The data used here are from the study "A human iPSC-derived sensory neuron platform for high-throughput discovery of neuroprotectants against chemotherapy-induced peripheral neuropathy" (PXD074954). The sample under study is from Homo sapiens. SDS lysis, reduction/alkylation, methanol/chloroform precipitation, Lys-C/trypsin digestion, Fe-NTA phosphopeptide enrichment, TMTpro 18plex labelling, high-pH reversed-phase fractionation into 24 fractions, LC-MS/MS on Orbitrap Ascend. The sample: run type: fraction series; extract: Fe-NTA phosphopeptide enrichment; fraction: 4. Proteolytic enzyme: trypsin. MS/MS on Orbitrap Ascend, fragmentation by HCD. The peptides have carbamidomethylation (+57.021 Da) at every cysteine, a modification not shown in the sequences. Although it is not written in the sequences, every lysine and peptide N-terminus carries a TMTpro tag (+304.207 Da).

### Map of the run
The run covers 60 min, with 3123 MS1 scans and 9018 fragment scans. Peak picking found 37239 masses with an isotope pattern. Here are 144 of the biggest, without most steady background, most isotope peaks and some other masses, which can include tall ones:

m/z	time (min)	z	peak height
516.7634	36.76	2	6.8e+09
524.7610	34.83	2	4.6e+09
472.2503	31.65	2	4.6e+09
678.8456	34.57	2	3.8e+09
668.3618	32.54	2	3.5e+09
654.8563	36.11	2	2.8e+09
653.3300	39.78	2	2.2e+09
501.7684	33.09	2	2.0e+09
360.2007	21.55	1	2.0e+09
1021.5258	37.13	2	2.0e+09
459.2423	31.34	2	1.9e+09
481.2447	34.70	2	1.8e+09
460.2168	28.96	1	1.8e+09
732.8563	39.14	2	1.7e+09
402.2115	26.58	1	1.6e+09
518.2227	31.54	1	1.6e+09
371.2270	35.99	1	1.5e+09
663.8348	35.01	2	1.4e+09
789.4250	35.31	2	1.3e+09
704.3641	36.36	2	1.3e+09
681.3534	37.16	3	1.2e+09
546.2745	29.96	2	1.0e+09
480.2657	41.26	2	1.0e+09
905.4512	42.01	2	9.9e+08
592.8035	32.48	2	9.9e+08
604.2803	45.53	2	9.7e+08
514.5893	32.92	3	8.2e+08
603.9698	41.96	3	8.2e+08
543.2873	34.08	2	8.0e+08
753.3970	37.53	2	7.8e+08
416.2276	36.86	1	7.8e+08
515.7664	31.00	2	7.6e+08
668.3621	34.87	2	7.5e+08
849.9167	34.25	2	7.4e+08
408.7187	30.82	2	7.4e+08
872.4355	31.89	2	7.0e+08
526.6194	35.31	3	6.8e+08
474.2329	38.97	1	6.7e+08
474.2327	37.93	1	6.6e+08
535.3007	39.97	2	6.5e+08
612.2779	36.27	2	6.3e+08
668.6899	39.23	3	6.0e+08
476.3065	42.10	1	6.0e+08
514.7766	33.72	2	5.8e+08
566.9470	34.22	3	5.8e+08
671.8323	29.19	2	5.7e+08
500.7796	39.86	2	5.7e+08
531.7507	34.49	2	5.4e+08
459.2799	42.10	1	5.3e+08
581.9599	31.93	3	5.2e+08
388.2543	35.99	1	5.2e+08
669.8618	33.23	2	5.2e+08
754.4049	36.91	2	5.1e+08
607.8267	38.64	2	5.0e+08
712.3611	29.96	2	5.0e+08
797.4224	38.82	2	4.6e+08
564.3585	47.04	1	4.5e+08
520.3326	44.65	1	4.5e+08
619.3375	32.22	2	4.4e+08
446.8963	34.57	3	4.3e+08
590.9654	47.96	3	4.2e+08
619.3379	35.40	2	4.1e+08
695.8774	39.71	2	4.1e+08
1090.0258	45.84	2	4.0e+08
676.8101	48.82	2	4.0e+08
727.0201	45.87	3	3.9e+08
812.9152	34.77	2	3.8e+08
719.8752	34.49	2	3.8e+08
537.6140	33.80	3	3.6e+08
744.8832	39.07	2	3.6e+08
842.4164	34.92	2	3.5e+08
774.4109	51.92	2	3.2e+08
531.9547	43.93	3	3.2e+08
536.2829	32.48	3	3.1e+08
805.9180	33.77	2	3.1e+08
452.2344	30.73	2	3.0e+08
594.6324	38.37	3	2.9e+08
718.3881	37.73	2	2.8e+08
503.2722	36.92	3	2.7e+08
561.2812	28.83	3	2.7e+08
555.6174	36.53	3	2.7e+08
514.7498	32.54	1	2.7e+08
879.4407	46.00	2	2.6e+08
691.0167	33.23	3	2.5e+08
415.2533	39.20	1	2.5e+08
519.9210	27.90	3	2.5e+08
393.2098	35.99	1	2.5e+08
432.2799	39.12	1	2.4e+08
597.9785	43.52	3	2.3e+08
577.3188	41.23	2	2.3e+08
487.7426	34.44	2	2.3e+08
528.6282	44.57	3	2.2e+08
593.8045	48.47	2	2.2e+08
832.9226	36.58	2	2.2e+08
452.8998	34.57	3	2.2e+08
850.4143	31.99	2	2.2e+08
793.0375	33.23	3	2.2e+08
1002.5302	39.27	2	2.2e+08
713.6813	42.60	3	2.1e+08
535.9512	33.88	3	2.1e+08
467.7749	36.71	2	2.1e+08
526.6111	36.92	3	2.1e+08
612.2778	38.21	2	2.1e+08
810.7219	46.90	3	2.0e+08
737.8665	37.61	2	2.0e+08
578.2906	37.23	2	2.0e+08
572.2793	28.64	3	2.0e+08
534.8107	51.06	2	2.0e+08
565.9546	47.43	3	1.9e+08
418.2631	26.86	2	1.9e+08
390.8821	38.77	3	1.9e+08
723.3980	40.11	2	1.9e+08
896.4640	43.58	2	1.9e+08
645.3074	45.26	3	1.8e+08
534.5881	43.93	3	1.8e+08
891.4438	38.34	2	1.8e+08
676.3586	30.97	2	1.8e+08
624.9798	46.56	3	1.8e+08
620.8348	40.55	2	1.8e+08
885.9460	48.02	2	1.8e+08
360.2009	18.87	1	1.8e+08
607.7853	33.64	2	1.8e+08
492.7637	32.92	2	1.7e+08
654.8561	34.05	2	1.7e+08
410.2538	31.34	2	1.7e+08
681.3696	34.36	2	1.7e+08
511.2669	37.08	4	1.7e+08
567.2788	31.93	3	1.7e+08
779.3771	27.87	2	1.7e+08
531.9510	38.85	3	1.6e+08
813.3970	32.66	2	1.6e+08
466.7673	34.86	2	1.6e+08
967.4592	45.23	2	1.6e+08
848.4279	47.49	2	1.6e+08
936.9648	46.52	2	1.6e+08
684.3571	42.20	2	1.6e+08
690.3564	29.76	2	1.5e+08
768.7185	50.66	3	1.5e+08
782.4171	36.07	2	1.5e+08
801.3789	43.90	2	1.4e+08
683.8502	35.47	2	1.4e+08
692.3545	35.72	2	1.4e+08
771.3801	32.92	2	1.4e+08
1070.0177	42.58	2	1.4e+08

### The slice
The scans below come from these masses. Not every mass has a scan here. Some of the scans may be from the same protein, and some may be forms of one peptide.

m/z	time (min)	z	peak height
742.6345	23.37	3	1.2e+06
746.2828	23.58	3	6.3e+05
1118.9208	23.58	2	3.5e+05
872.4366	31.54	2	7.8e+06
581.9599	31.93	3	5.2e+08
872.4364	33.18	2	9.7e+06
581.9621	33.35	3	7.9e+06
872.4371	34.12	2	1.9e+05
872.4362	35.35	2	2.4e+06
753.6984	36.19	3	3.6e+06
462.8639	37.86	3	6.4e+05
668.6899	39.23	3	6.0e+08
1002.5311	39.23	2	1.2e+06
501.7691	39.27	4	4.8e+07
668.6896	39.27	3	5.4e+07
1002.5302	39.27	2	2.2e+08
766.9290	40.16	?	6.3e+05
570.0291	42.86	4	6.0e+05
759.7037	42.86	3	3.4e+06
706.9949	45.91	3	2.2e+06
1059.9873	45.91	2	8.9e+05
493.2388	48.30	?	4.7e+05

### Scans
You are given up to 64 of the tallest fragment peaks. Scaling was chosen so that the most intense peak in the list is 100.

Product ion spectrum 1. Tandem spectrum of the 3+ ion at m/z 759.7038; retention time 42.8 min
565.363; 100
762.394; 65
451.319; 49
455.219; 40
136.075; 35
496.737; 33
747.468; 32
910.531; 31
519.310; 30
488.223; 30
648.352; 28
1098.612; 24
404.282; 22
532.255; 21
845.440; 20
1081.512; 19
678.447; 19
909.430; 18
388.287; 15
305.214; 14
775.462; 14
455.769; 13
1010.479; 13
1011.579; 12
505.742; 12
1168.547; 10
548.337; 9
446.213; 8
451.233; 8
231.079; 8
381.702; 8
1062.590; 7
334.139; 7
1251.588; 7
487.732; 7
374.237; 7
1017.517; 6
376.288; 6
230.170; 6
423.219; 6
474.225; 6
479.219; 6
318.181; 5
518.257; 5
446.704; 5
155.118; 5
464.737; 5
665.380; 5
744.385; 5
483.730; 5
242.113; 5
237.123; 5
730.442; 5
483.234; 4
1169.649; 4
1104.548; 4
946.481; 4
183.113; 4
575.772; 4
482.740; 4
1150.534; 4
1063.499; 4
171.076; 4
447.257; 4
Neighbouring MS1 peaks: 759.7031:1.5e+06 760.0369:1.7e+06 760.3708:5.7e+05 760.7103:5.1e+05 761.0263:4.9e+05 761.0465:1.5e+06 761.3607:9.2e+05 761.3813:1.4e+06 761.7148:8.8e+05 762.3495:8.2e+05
Proposed peptide: VDENM[+15.9949]TASTYS[+79.9663]LNK
Confidence: confident, 99%
Fragment annotation:
451.32  y1
565.36  y2
678.45  y3
845.44  y4
404.28  b1
519.31  b2
648.35  b3
762.39  b4
909.43  b5
1010.48  b6
1081.51  b7
1168.55  b8
548.34  y2-17
747.47  y4-98
374.24  y4-98(2+)
910.53  y5-98
455.77  y5-98(2+)
1011.58  y6-98
1098.61  y7-98
1169.65  y8-98
744.39  b4-18
946.48  b6-64
1017.52  b7-64
1063.50  b7-18
1104.55  b8-64
1150.53  b8-18
1251.59  b9-18
376.29  a1
136.08  Imm-Y
305.21  intact tag

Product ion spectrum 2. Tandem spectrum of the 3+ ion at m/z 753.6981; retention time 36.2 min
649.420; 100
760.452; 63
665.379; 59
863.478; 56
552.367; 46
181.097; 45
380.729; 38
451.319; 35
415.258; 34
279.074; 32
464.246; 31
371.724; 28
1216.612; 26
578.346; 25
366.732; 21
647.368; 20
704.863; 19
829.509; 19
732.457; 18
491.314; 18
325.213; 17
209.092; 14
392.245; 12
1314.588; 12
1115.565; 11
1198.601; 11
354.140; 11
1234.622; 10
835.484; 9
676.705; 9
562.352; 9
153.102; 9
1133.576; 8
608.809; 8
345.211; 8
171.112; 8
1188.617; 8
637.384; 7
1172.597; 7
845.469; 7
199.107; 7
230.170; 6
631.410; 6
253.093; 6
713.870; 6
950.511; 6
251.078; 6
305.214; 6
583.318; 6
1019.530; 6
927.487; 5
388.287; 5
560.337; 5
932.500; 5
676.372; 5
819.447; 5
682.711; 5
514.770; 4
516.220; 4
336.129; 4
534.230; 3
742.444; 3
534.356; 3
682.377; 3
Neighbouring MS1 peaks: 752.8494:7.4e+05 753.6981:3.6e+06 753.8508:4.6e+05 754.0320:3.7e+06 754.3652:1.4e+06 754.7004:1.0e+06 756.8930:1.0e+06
Proposed peptide: SVSSPTSS[+79.9663]NTPT[+79.9663]PTK
Confidence: likely, 80%
Also possible: SVSSPTSSNT[+79.9663]PT[+79.9663]PTK [unlikely, 15%]
Fragment annotation (best match):
451.32  y1
552.37  y2
649.42  y3
325.21  y3(2+)
927.49  y5
464.25  y5(2+)
514.77  y6(2+)
392.25  b1
491.31  b2
578.35  b3
665.38  b4
863.48  b6
950.51  b7
534.36  y2-18
631.41  y3-18
732.46  y4-98
366.73  y4-98(2+)
829.51  y5-98
415.26  y5-98(2+)
560.34  b3-18
647.37  b4-18
845.47  b6-18
932.50  b7-18
1019.53  b8-98
1133.58  b9-98
1234.62  b10-98
1314.59  b10-18
637.38  a4
835.48  a6
171.11  int(PT-28)
181.10  int(PT-18)
199.11  int(PT)
251.08  int(PT[+79.9663]-28)
279.07  int(PT[+79.9663])
305.21  intact tag

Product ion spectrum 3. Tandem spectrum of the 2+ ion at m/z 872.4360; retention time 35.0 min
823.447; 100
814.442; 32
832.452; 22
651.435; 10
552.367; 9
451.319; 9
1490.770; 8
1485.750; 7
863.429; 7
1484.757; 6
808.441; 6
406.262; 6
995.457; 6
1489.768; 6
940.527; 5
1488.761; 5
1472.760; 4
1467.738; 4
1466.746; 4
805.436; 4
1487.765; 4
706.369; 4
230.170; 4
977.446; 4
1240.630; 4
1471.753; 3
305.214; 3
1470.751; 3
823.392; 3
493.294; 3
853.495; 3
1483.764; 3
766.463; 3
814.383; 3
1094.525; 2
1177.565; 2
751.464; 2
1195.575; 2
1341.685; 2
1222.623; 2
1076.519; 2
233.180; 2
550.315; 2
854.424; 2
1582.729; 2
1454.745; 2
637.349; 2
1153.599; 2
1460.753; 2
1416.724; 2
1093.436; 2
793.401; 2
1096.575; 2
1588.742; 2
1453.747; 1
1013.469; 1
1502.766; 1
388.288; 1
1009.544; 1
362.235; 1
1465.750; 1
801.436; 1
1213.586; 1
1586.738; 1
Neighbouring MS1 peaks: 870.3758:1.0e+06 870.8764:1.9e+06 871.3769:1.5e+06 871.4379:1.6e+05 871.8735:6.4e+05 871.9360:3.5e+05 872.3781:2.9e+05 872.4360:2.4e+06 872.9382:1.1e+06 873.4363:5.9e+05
Proposed peptide: TSGSS[+79.9663]SSDVTK
Confidence: probable, 95%
Fragment annotation:
451.32  y1
552.37  y2
651.44  y3
766.46  y4
853.50  y5
940.53  y6
406.26  b1
493.29  b2
550.32  b3
637.35  b4
1093.44  b8
1009.54  y7-98
1096.58  y8-98
1153.60  y9-98
1240.63  y10-98
706.37  b5-98
793.40  b6-98
995.46  b8-98
1094.53  b9-98
1195.58  b10-98
823.45  precursor-98(2+)
863.43  precursor-18(2+)
305.21  intact tag

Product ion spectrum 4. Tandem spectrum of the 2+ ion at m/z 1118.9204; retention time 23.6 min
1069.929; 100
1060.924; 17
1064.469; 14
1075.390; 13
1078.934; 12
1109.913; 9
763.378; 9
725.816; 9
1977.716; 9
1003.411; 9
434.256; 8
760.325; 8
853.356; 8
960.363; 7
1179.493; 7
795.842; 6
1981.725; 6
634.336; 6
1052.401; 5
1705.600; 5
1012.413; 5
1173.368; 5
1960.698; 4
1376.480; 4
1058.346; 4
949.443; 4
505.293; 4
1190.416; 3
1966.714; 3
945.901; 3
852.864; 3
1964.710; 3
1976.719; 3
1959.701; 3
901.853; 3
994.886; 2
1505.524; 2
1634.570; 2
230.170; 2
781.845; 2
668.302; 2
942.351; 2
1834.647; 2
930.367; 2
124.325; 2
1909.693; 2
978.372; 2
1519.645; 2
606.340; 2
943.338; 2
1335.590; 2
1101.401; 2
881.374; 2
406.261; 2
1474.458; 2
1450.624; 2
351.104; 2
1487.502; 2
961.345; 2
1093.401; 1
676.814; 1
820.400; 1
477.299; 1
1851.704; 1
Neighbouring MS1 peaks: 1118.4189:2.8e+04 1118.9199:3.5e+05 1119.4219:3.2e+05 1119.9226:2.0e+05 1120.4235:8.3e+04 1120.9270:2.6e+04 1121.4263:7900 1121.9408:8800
Proposed peptide: EAEEGEDDRDS[+79.9663]ANGEDD
Confidence: confident, 99%
Fragment annotation:
1058.35  y9
1173.37  y10
1474.46  y13
434.26  b1
505.29  b2
634.34  b3
763.38  b4
820.40  b5
949.44  b6
1064.47  b7
1179.49  b8
1335.59  b9
668.30  b9(2+)
1450.62  b10
725.82  b10(2+)
901.85  b13(2+)
930.37  b14(2+)
994.89  b15(2+)
1052.40  b16(2+)
960.36  y9-98
1075.39  y10-98
1190.42  y11-98
1376.48  y13-98
1505.52  y14-98
1634.57  y15-98
1705.60  y16-98
1519.65  b11-98
760.33  b11-98(2+)
795.84  b12-98(2+)
852.86  b13-98(2+)
881.37  b14-98(2+)
945.90  b15-98(2+)
1003.41  b16-98(2+)
406.26  a1
477.30  a2
606.34  a3
1069.93  precursor-98(2+)
1109.91  precursor-18(2+)

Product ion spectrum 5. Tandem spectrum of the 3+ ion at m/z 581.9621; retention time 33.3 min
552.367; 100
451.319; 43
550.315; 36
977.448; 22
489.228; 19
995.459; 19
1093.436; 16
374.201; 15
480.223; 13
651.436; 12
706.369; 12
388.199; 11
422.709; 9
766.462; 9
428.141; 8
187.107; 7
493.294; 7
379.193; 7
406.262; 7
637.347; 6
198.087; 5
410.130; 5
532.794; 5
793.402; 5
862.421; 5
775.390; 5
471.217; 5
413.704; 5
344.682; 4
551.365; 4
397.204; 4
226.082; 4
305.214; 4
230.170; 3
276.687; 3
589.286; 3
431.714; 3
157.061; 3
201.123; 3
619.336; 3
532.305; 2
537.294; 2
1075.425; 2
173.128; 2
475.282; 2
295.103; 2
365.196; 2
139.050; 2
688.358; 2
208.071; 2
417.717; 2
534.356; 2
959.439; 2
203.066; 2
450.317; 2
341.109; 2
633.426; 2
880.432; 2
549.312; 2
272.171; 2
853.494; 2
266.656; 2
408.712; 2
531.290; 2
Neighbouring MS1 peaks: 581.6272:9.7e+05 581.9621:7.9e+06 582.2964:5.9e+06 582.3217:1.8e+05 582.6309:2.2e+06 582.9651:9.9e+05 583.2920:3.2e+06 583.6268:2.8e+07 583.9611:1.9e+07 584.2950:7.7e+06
Same neutral mass as scan 3, in a different charge state, but 2 min earlier. Shared peaks include scan 3's b3, b4, b8, y1, y2, y3, y4 and y5.
Proposed peptide: TSGSS[+79.9663]SSDVTK
Confidence: likely, 75%
Also possible: TSGSSS[+79.9663]SDVTK [unlikely, 20%]
Fragment annotation (best match):
451.32  y1
552.37  y2
276.69  y2(2+)
651.44  y3
766.46  y4
853.49  y5
406.26  b1
493.29  b2
550.32  b3
637.35  b4
1093.44  b8
534.36  y2-18
633.43  y3-18
475.28  b2-18
532.31  b3-18
619.34  b4-18
706.37  b5-98
793.40  b6-98
880.43  b7-98
995.46  b8-98
1075.43  b8-18
173.13  int(VT-28)
201.12  int(VT)
203.07  int(SD)
305.21  intact tag

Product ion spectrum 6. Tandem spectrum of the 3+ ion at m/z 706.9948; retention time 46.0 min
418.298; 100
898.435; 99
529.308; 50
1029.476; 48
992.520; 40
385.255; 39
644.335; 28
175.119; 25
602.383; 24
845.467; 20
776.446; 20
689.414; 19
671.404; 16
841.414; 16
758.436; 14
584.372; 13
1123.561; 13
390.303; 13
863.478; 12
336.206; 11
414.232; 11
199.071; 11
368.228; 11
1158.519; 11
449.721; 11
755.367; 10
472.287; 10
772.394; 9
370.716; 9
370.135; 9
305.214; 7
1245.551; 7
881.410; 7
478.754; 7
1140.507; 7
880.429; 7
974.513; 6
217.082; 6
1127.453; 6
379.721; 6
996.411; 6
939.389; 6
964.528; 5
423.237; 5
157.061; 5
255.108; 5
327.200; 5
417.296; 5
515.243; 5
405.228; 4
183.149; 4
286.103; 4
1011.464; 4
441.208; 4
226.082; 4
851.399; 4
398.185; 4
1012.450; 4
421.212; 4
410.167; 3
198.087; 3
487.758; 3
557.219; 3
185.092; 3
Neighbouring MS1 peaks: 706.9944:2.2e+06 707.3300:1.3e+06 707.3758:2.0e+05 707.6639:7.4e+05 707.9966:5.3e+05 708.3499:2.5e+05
Proposed peptide: LPSSSSEMGS[+79.9663]QDGSPLR
Confidence: confident, 99%
Fragment annotation:
175.12  y1
385.26  y3
472.29  y4
529.31  y5
644.34  y6
772.39  y7
939.39  y8
996.41  y9
1127.45  y10
418.30  b1
602.38  b3
689.41  b4
776.45  b5
863.48  b6
992.52  b7
1123.56  b8
368.23  y3-17
755.37  y7-17
841.41  y8-98
421.21  y8-98(2+)
898.44  y9-98
449.72  y9-98(2+)
1029.48  y10-98
515.24  y10-98(2+)
1158.52  y11-98
1245.55  y12-98
584.37  b3-18
671.40  b4-18
758.44  b5-18
845.47  b6-18
974.51  b7-18
390.30  a1
964.53  a7
185.09  int(PS)
199.07  int(SE-18)
217.08  int(SE)
305.21  intact tag

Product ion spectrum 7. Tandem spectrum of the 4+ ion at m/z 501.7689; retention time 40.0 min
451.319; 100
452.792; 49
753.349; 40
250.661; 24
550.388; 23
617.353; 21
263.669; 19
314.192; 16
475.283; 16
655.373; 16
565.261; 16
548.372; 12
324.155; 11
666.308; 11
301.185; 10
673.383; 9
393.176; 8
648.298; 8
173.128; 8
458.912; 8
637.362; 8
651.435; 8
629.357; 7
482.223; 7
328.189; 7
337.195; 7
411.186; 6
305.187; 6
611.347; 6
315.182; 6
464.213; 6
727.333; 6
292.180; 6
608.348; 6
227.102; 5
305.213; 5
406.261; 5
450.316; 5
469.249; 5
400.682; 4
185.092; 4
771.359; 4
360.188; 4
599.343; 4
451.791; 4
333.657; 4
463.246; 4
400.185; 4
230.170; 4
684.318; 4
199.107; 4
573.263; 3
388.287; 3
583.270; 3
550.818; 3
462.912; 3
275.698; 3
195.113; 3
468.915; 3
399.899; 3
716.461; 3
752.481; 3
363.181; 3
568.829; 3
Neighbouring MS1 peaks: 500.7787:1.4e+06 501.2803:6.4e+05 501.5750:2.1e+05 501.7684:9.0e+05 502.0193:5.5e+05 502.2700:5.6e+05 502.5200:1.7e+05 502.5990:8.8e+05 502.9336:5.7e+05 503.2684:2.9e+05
Proposed peptide: TS[+79.9663]PTPPESATTVK
Confidence: confident, 99%
Fragment annotation:
451.32  y1
550.39  y2
275.70  y2(2+)
651.44  y3
752.48  y4
568.83  y8(2+)
617.35  y9(2+)
406.26  b1
573.26  b2
771.36  b4
608.35  y9-18(2+)
475.28  b2-98
673.38  b4-98
753.35  b4-18
324.16  int(PPE)
411.19  int(PPES)
482.22  int(PPESA)
583.27  int(PPESAT)
305.21  intact tag

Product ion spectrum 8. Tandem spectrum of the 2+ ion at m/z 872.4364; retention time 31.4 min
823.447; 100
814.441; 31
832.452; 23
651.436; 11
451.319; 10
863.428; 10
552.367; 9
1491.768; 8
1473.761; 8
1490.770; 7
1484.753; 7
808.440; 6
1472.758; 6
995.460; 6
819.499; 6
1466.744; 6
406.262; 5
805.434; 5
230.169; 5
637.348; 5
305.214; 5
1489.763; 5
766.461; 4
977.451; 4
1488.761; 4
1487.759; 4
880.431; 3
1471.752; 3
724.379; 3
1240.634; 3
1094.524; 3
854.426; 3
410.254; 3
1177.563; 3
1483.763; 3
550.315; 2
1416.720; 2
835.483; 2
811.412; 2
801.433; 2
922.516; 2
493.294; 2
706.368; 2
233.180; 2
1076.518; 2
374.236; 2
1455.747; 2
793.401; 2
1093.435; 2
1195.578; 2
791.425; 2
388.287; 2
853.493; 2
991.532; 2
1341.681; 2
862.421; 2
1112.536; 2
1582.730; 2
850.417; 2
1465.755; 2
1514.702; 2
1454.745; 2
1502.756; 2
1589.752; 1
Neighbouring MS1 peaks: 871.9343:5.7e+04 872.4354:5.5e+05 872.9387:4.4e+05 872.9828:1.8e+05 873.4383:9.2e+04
Same precursor as scan 3, but 4 min earlier. A modification may sit on another residue here, which would move the fragments between the two sites. The peaks in common include that scan's b2, b3, b4, b8, y1, y2, y3 and y4.
Proposed peptide: TSGSSSS[+79.9663]DVTK
Confidence: possible, 60%
Also possible: TSGSSS[+79.9663]SDVTK [unlikely, 35%]
Fragment annotation (best match):
451.32  y1
552.37  y2
651.44  y3
766.46  y4
406.26  b1
493.29  b2
550.32  b3
637.35  b4
724.38  b5
811.41  b6
1093.44  b8
835.48  y5-98
922.52  y6-98
1240.63  y10-98
706.37  b5-18
793.40  b6-18
880.43  b7-98
995.46  b8-98
1094.52  b9-98
1195.58  b10-98
823.45  precursor-98(2+)
863.43  precursor-18(2+)
305.21  intact tag

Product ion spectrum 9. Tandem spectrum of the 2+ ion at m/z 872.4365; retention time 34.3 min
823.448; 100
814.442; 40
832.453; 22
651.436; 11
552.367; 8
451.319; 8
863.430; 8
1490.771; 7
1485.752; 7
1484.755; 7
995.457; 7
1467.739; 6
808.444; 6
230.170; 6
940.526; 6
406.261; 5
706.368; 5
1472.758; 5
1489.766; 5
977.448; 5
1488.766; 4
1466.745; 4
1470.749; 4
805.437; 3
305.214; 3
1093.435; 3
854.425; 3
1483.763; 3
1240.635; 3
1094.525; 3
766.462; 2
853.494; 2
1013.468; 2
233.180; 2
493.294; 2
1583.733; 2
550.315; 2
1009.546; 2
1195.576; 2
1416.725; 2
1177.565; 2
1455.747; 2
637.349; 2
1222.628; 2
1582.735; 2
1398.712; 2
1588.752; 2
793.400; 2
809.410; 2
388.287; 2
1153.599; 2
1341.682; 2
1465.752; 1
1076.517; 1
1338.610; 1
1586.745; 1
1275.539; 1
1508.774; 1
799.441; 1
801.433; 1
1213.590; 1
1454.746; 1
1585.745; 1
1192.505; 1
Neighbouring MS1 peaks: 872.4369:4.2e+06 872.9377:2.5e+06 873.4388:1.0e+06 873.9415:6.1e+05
Same precursor as scan 3. Recurring here: scan 3's b4, b8, y1, y2, y3, y4, y5 and y6.
Proposed peptide: TSGSS[+79.9663]SSDVTK
Confidence: confident, 98%
Fragment annotation:
451.32  y1
552.37  y2
651.44  y3
766.46  y4
853.49  y5
940.53  y6
1338.61  y10
406.26  b1
493.29  b2
550.32  b3
637.35  b4
1093.44  b8
1192.51  b9
1009.55  y7-98
1153.60  y9-98
1240.64  y10-98
706.37  b5-98
793.40  b6-98
995.46  b8-98
1094.53  b9-98
1195.58  b10-98
1275.54  b10-18
823.45  precursor-98(2+)
863.43  precursor-18(2+)
305.21  intact tag

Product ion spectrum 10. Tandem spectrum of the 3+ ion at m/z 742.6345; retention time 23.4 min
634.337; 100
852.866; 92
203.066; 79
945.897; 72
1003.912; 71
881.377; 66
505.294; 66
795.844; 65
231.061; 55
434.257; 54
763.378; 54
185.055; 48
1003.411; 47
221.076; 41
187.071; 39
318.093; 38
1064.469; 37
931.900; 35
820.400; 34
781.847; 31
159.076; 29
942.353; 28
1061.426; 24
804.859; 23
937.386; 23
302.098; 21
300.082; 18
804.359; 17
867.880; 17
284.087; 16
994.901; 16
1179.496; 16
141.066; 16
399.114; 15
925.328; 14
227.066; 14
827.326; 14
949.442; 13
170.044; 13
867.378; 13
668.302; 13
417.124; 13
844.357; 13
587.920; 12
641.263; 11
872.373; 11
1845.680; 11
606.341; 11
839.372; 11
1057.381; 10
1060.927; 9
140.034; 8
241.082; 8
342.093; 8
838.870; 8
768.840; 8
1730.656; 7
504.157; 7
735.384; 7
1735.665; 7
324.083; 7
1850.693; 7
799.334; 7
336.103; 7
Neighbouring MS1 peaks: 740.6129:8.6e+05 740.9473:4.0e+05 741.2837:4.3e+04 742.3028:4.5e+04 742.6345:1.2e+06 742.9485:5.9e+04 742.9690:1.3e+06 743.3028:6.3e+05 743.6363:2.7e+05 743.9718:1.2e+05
Against scan 4, this peptide measures about 10.94 Da lighter. Recurring here: that scan's b2, b3, b4, b5, b6, b7, b8 and b9(2+).
Proposed peptide: EAEEGEDDRDS[-18.0106]ANGEDDS
Confidence: probable, 85%
Fragment annotation:
221.08  y2
336.10  y3
434.26  b1
505.29  b2
634.34  b3
763.38  b4
820.40  b5
949.44  b6
1064.47  b7
1179.50  b8
668.30  b9(2+)
795.84  b12(2+)
852.87  b13(2+)
881.38  b14(2+)
945.90  b15(2+)
1003.41  b16(2+)
1060.93  b17(2+)
203.07  y2-18
318.09  y3-18
504.16  y5-18
844.36  b13-17(2+)
872.37  b14-18(2+)
937.39  b15-17(2+)
994.90  b16-17(2+)
606.34  a3
735.38  a4
141.07  int(S[-18.0106]A)
159.08  int(EG-28)
185.06  int(DS[-18.0106])
187.07  int(EG)
231.06  int(DD)
284.09  int(GED-18)
302.10  int(GED)
417.12  int(GEDD)
1003.91  b16(2+)+i

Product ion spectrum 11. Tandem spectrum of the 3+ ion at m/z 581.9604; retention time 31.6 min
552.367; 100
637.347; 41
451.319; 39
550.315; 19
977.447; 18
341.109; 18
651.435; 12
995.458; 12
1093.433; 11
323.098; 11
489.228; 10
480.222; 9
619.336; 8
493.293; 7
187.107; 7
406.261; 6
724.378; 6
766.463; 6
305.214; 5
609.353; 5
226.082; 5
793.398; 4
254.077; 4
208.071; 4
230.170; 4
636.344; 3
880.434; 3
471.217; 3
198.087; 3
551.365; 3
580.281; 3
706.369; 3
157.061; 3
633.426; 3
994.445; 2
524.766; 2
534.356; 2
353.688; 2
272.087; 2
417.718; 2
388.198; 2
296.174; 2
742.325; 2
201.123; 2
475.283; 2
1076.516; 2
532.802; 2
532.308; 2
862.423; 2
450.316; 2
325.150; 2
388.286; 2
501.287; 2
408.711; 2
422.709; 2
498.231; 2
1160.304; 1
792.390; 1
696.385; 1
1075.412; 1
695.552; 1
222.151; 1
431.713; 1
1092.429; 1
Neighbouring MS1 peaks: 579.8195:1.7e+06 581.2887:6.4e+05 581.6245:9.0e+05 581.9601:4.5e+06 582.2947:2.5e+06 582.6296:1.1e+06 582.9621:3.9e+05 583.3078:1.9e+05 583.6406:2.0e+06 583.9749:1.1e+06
Same neutral mass as scan 9, at another charge, but 3 min earlier. A modification may sit on another residue here, which would move the fragments between the two sites. Recurring here: that scan's b2, b3, b4, b8, y1, y2, y3 and y4.
Proposed peptide: TSGSSS[+79.9663]SDVTK
Confidence: likely, 70%
Also possible: TSGSSSS[+79.9663]DVTK [unlikely, 20%]; TSGSS[+79.9663]SSDVTK [unlikely, 10%]
Fragment annotation (best match):
451.32  y1
552.37  y2
651.44  y3
766.46  y4
406.26  b1
493.29  b2
550.32  b3
637.35  b4
724.38  b5
1093.43  b8
534.36  y2-18
633.43  y3-18
475.28  b2-18
532.31  b3-18
619.34  b4-18
706.37  b5-18
793.40  b6-98
880.43  b7-98
995.46  b8-98
609.35  a4
696.39  a5
201.12  int(VT)
305.21  intact tag

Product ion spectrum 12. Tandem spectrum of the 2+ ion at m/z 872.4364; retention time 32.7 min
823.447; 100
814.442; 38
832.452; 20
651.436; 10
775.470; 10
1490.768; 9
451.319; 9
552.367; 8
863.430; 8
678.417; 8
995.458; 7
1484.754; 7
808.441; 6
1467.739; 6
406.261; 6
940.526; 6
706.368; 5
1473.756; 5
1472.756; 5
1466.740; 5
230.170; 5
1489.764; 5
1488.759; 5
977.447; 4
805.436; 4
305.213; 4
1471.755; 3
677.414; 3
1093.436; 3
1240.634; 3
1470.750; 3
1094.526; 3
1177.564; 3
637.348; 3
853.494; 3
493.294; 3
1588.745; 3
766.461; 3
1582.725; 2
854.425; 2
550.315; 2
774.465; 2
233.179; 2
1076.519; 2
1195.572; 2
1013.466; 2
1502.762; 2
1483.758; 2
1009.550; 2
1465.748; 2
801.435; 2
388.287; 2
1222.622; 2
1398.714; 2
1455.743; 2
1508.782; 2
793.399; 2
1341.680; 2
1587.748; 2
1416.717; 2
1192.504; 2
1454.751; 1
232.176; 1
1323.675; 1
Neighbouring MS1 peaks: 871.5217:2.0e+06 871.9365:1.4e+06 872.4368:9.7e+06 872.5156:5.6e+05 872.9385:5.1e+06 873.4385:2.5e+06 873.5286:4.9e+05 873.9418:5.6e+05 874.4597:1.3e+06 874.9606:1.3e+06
The same precursor as scan 9, but 2 min earlier. Shared peaks include scan 9's b8, b9, y1, y2, y3, y4, y5 and y6.
Proposed peptide: TSGSS[+79.9663]SSDVTK
Confidence: probable, 95%
Fragment annotation:
451.32  y1
552.37  y2
651.44  y3
766.46  y4
853.49  y5
940.53  y6
406.26  b1
493.29  b2
550.32  b3
637.35  b4
1093.44  b8
1192.50  b9
1009.55  y7-98
1240.63  y10-98
706.37  b5-98
793.40  b6-98
995.46  b8-98
1094.53  b9-98
1195.57  b10-98
823.45  precursor-98(2+)
863.43  precursor-18(2+)
305.21  intact tag

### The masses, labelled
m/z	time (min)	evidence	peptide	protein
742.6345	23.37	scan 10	EAEEGEDDRDS[-18.0106]ANGEDDS	HNRNPC
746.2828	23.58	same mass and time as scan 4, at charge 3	EAEEGEDDRDS[+79.9663]ANGEDD	HNRNPC
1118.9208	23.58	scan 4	EAEEGEDDRDS[+79.9663]ANGEDD	HNRNPC
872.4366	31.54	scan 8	TSGSSSS[+79.9663]DVTK (site uncertain)	SPECC1
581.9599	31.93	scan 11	TSGSSS[+79.9663]SDVTK (site uncertain)	SPECC1
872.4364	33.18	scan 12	TSGSS[+79.9663]SSDVTK	SPECC1
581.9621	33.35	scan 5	TSGSS[+79.9663]SSDVTK (site uncertain)	SPECC1
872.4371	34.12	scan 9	TSGSS[+79.9663]SSDVTK	SPECC1
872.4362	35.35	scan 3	TSGSS[+79.9663]SSDVTK	SPECC1
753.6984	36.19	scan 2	SVSSPTSS[+79.9663]NTPT[+79.9663]PTK (site uncertain)	SPECC1
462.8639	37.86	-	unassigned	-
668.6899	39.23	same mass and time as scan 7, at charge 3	TS[+79.9663]PTPPESATTVK	SPECC1
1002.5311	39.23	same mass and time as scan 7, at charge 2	TS[+79.9663]PTPPESATTVK	SPECC1
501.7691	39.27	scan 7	TS[+79.9663]PTPPESATTVK	SPECC1
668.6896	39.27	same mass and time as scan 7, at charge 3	TS[+79.9663]PTPPESATTVK	SPECC1
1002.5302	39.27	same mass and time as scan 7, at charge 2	TS[+79.9663]PTPPESATTVK	SPECC1
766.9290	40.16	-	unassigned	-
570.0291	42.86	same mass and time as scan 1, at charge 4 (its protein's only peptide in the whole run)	VDENM[+15.9949]TASTYS[+79.9663]LNK	TANC2 (rests on one peptide)
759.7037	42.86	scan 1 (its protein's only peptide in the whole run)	VDENM[+15.9949]TASTYS[+79.9663]LNK	TANC2 (rests on one peptide)
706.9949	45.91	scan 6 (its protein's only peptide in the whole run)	LPSSSSEMGS[+79.9663]QDGSPLR	GGT7 (rests on one peptide)
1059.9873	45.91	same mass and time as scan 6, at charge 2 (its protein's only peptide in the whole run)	LPSSSSEMGS[+79.9663]QDGSPLR	GGT7 (rests on one peptide)
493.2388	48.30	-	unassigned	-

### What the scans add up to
- Scans 2, 3, 5, 7, 8, 9, 11 and 12: 3 peptides of Cytospin-B (SPECC1, Q5M775). These scans cover residues 131-145, 311-321 and 809-821 of its 1068 residues.
- Scans 4 and 10: 2 peptides of Heterogeneous nuclear ribonucleoproteins C1/C2 (HNRNPC, P07910). These scans cover residues 289-306 of its 306 residues.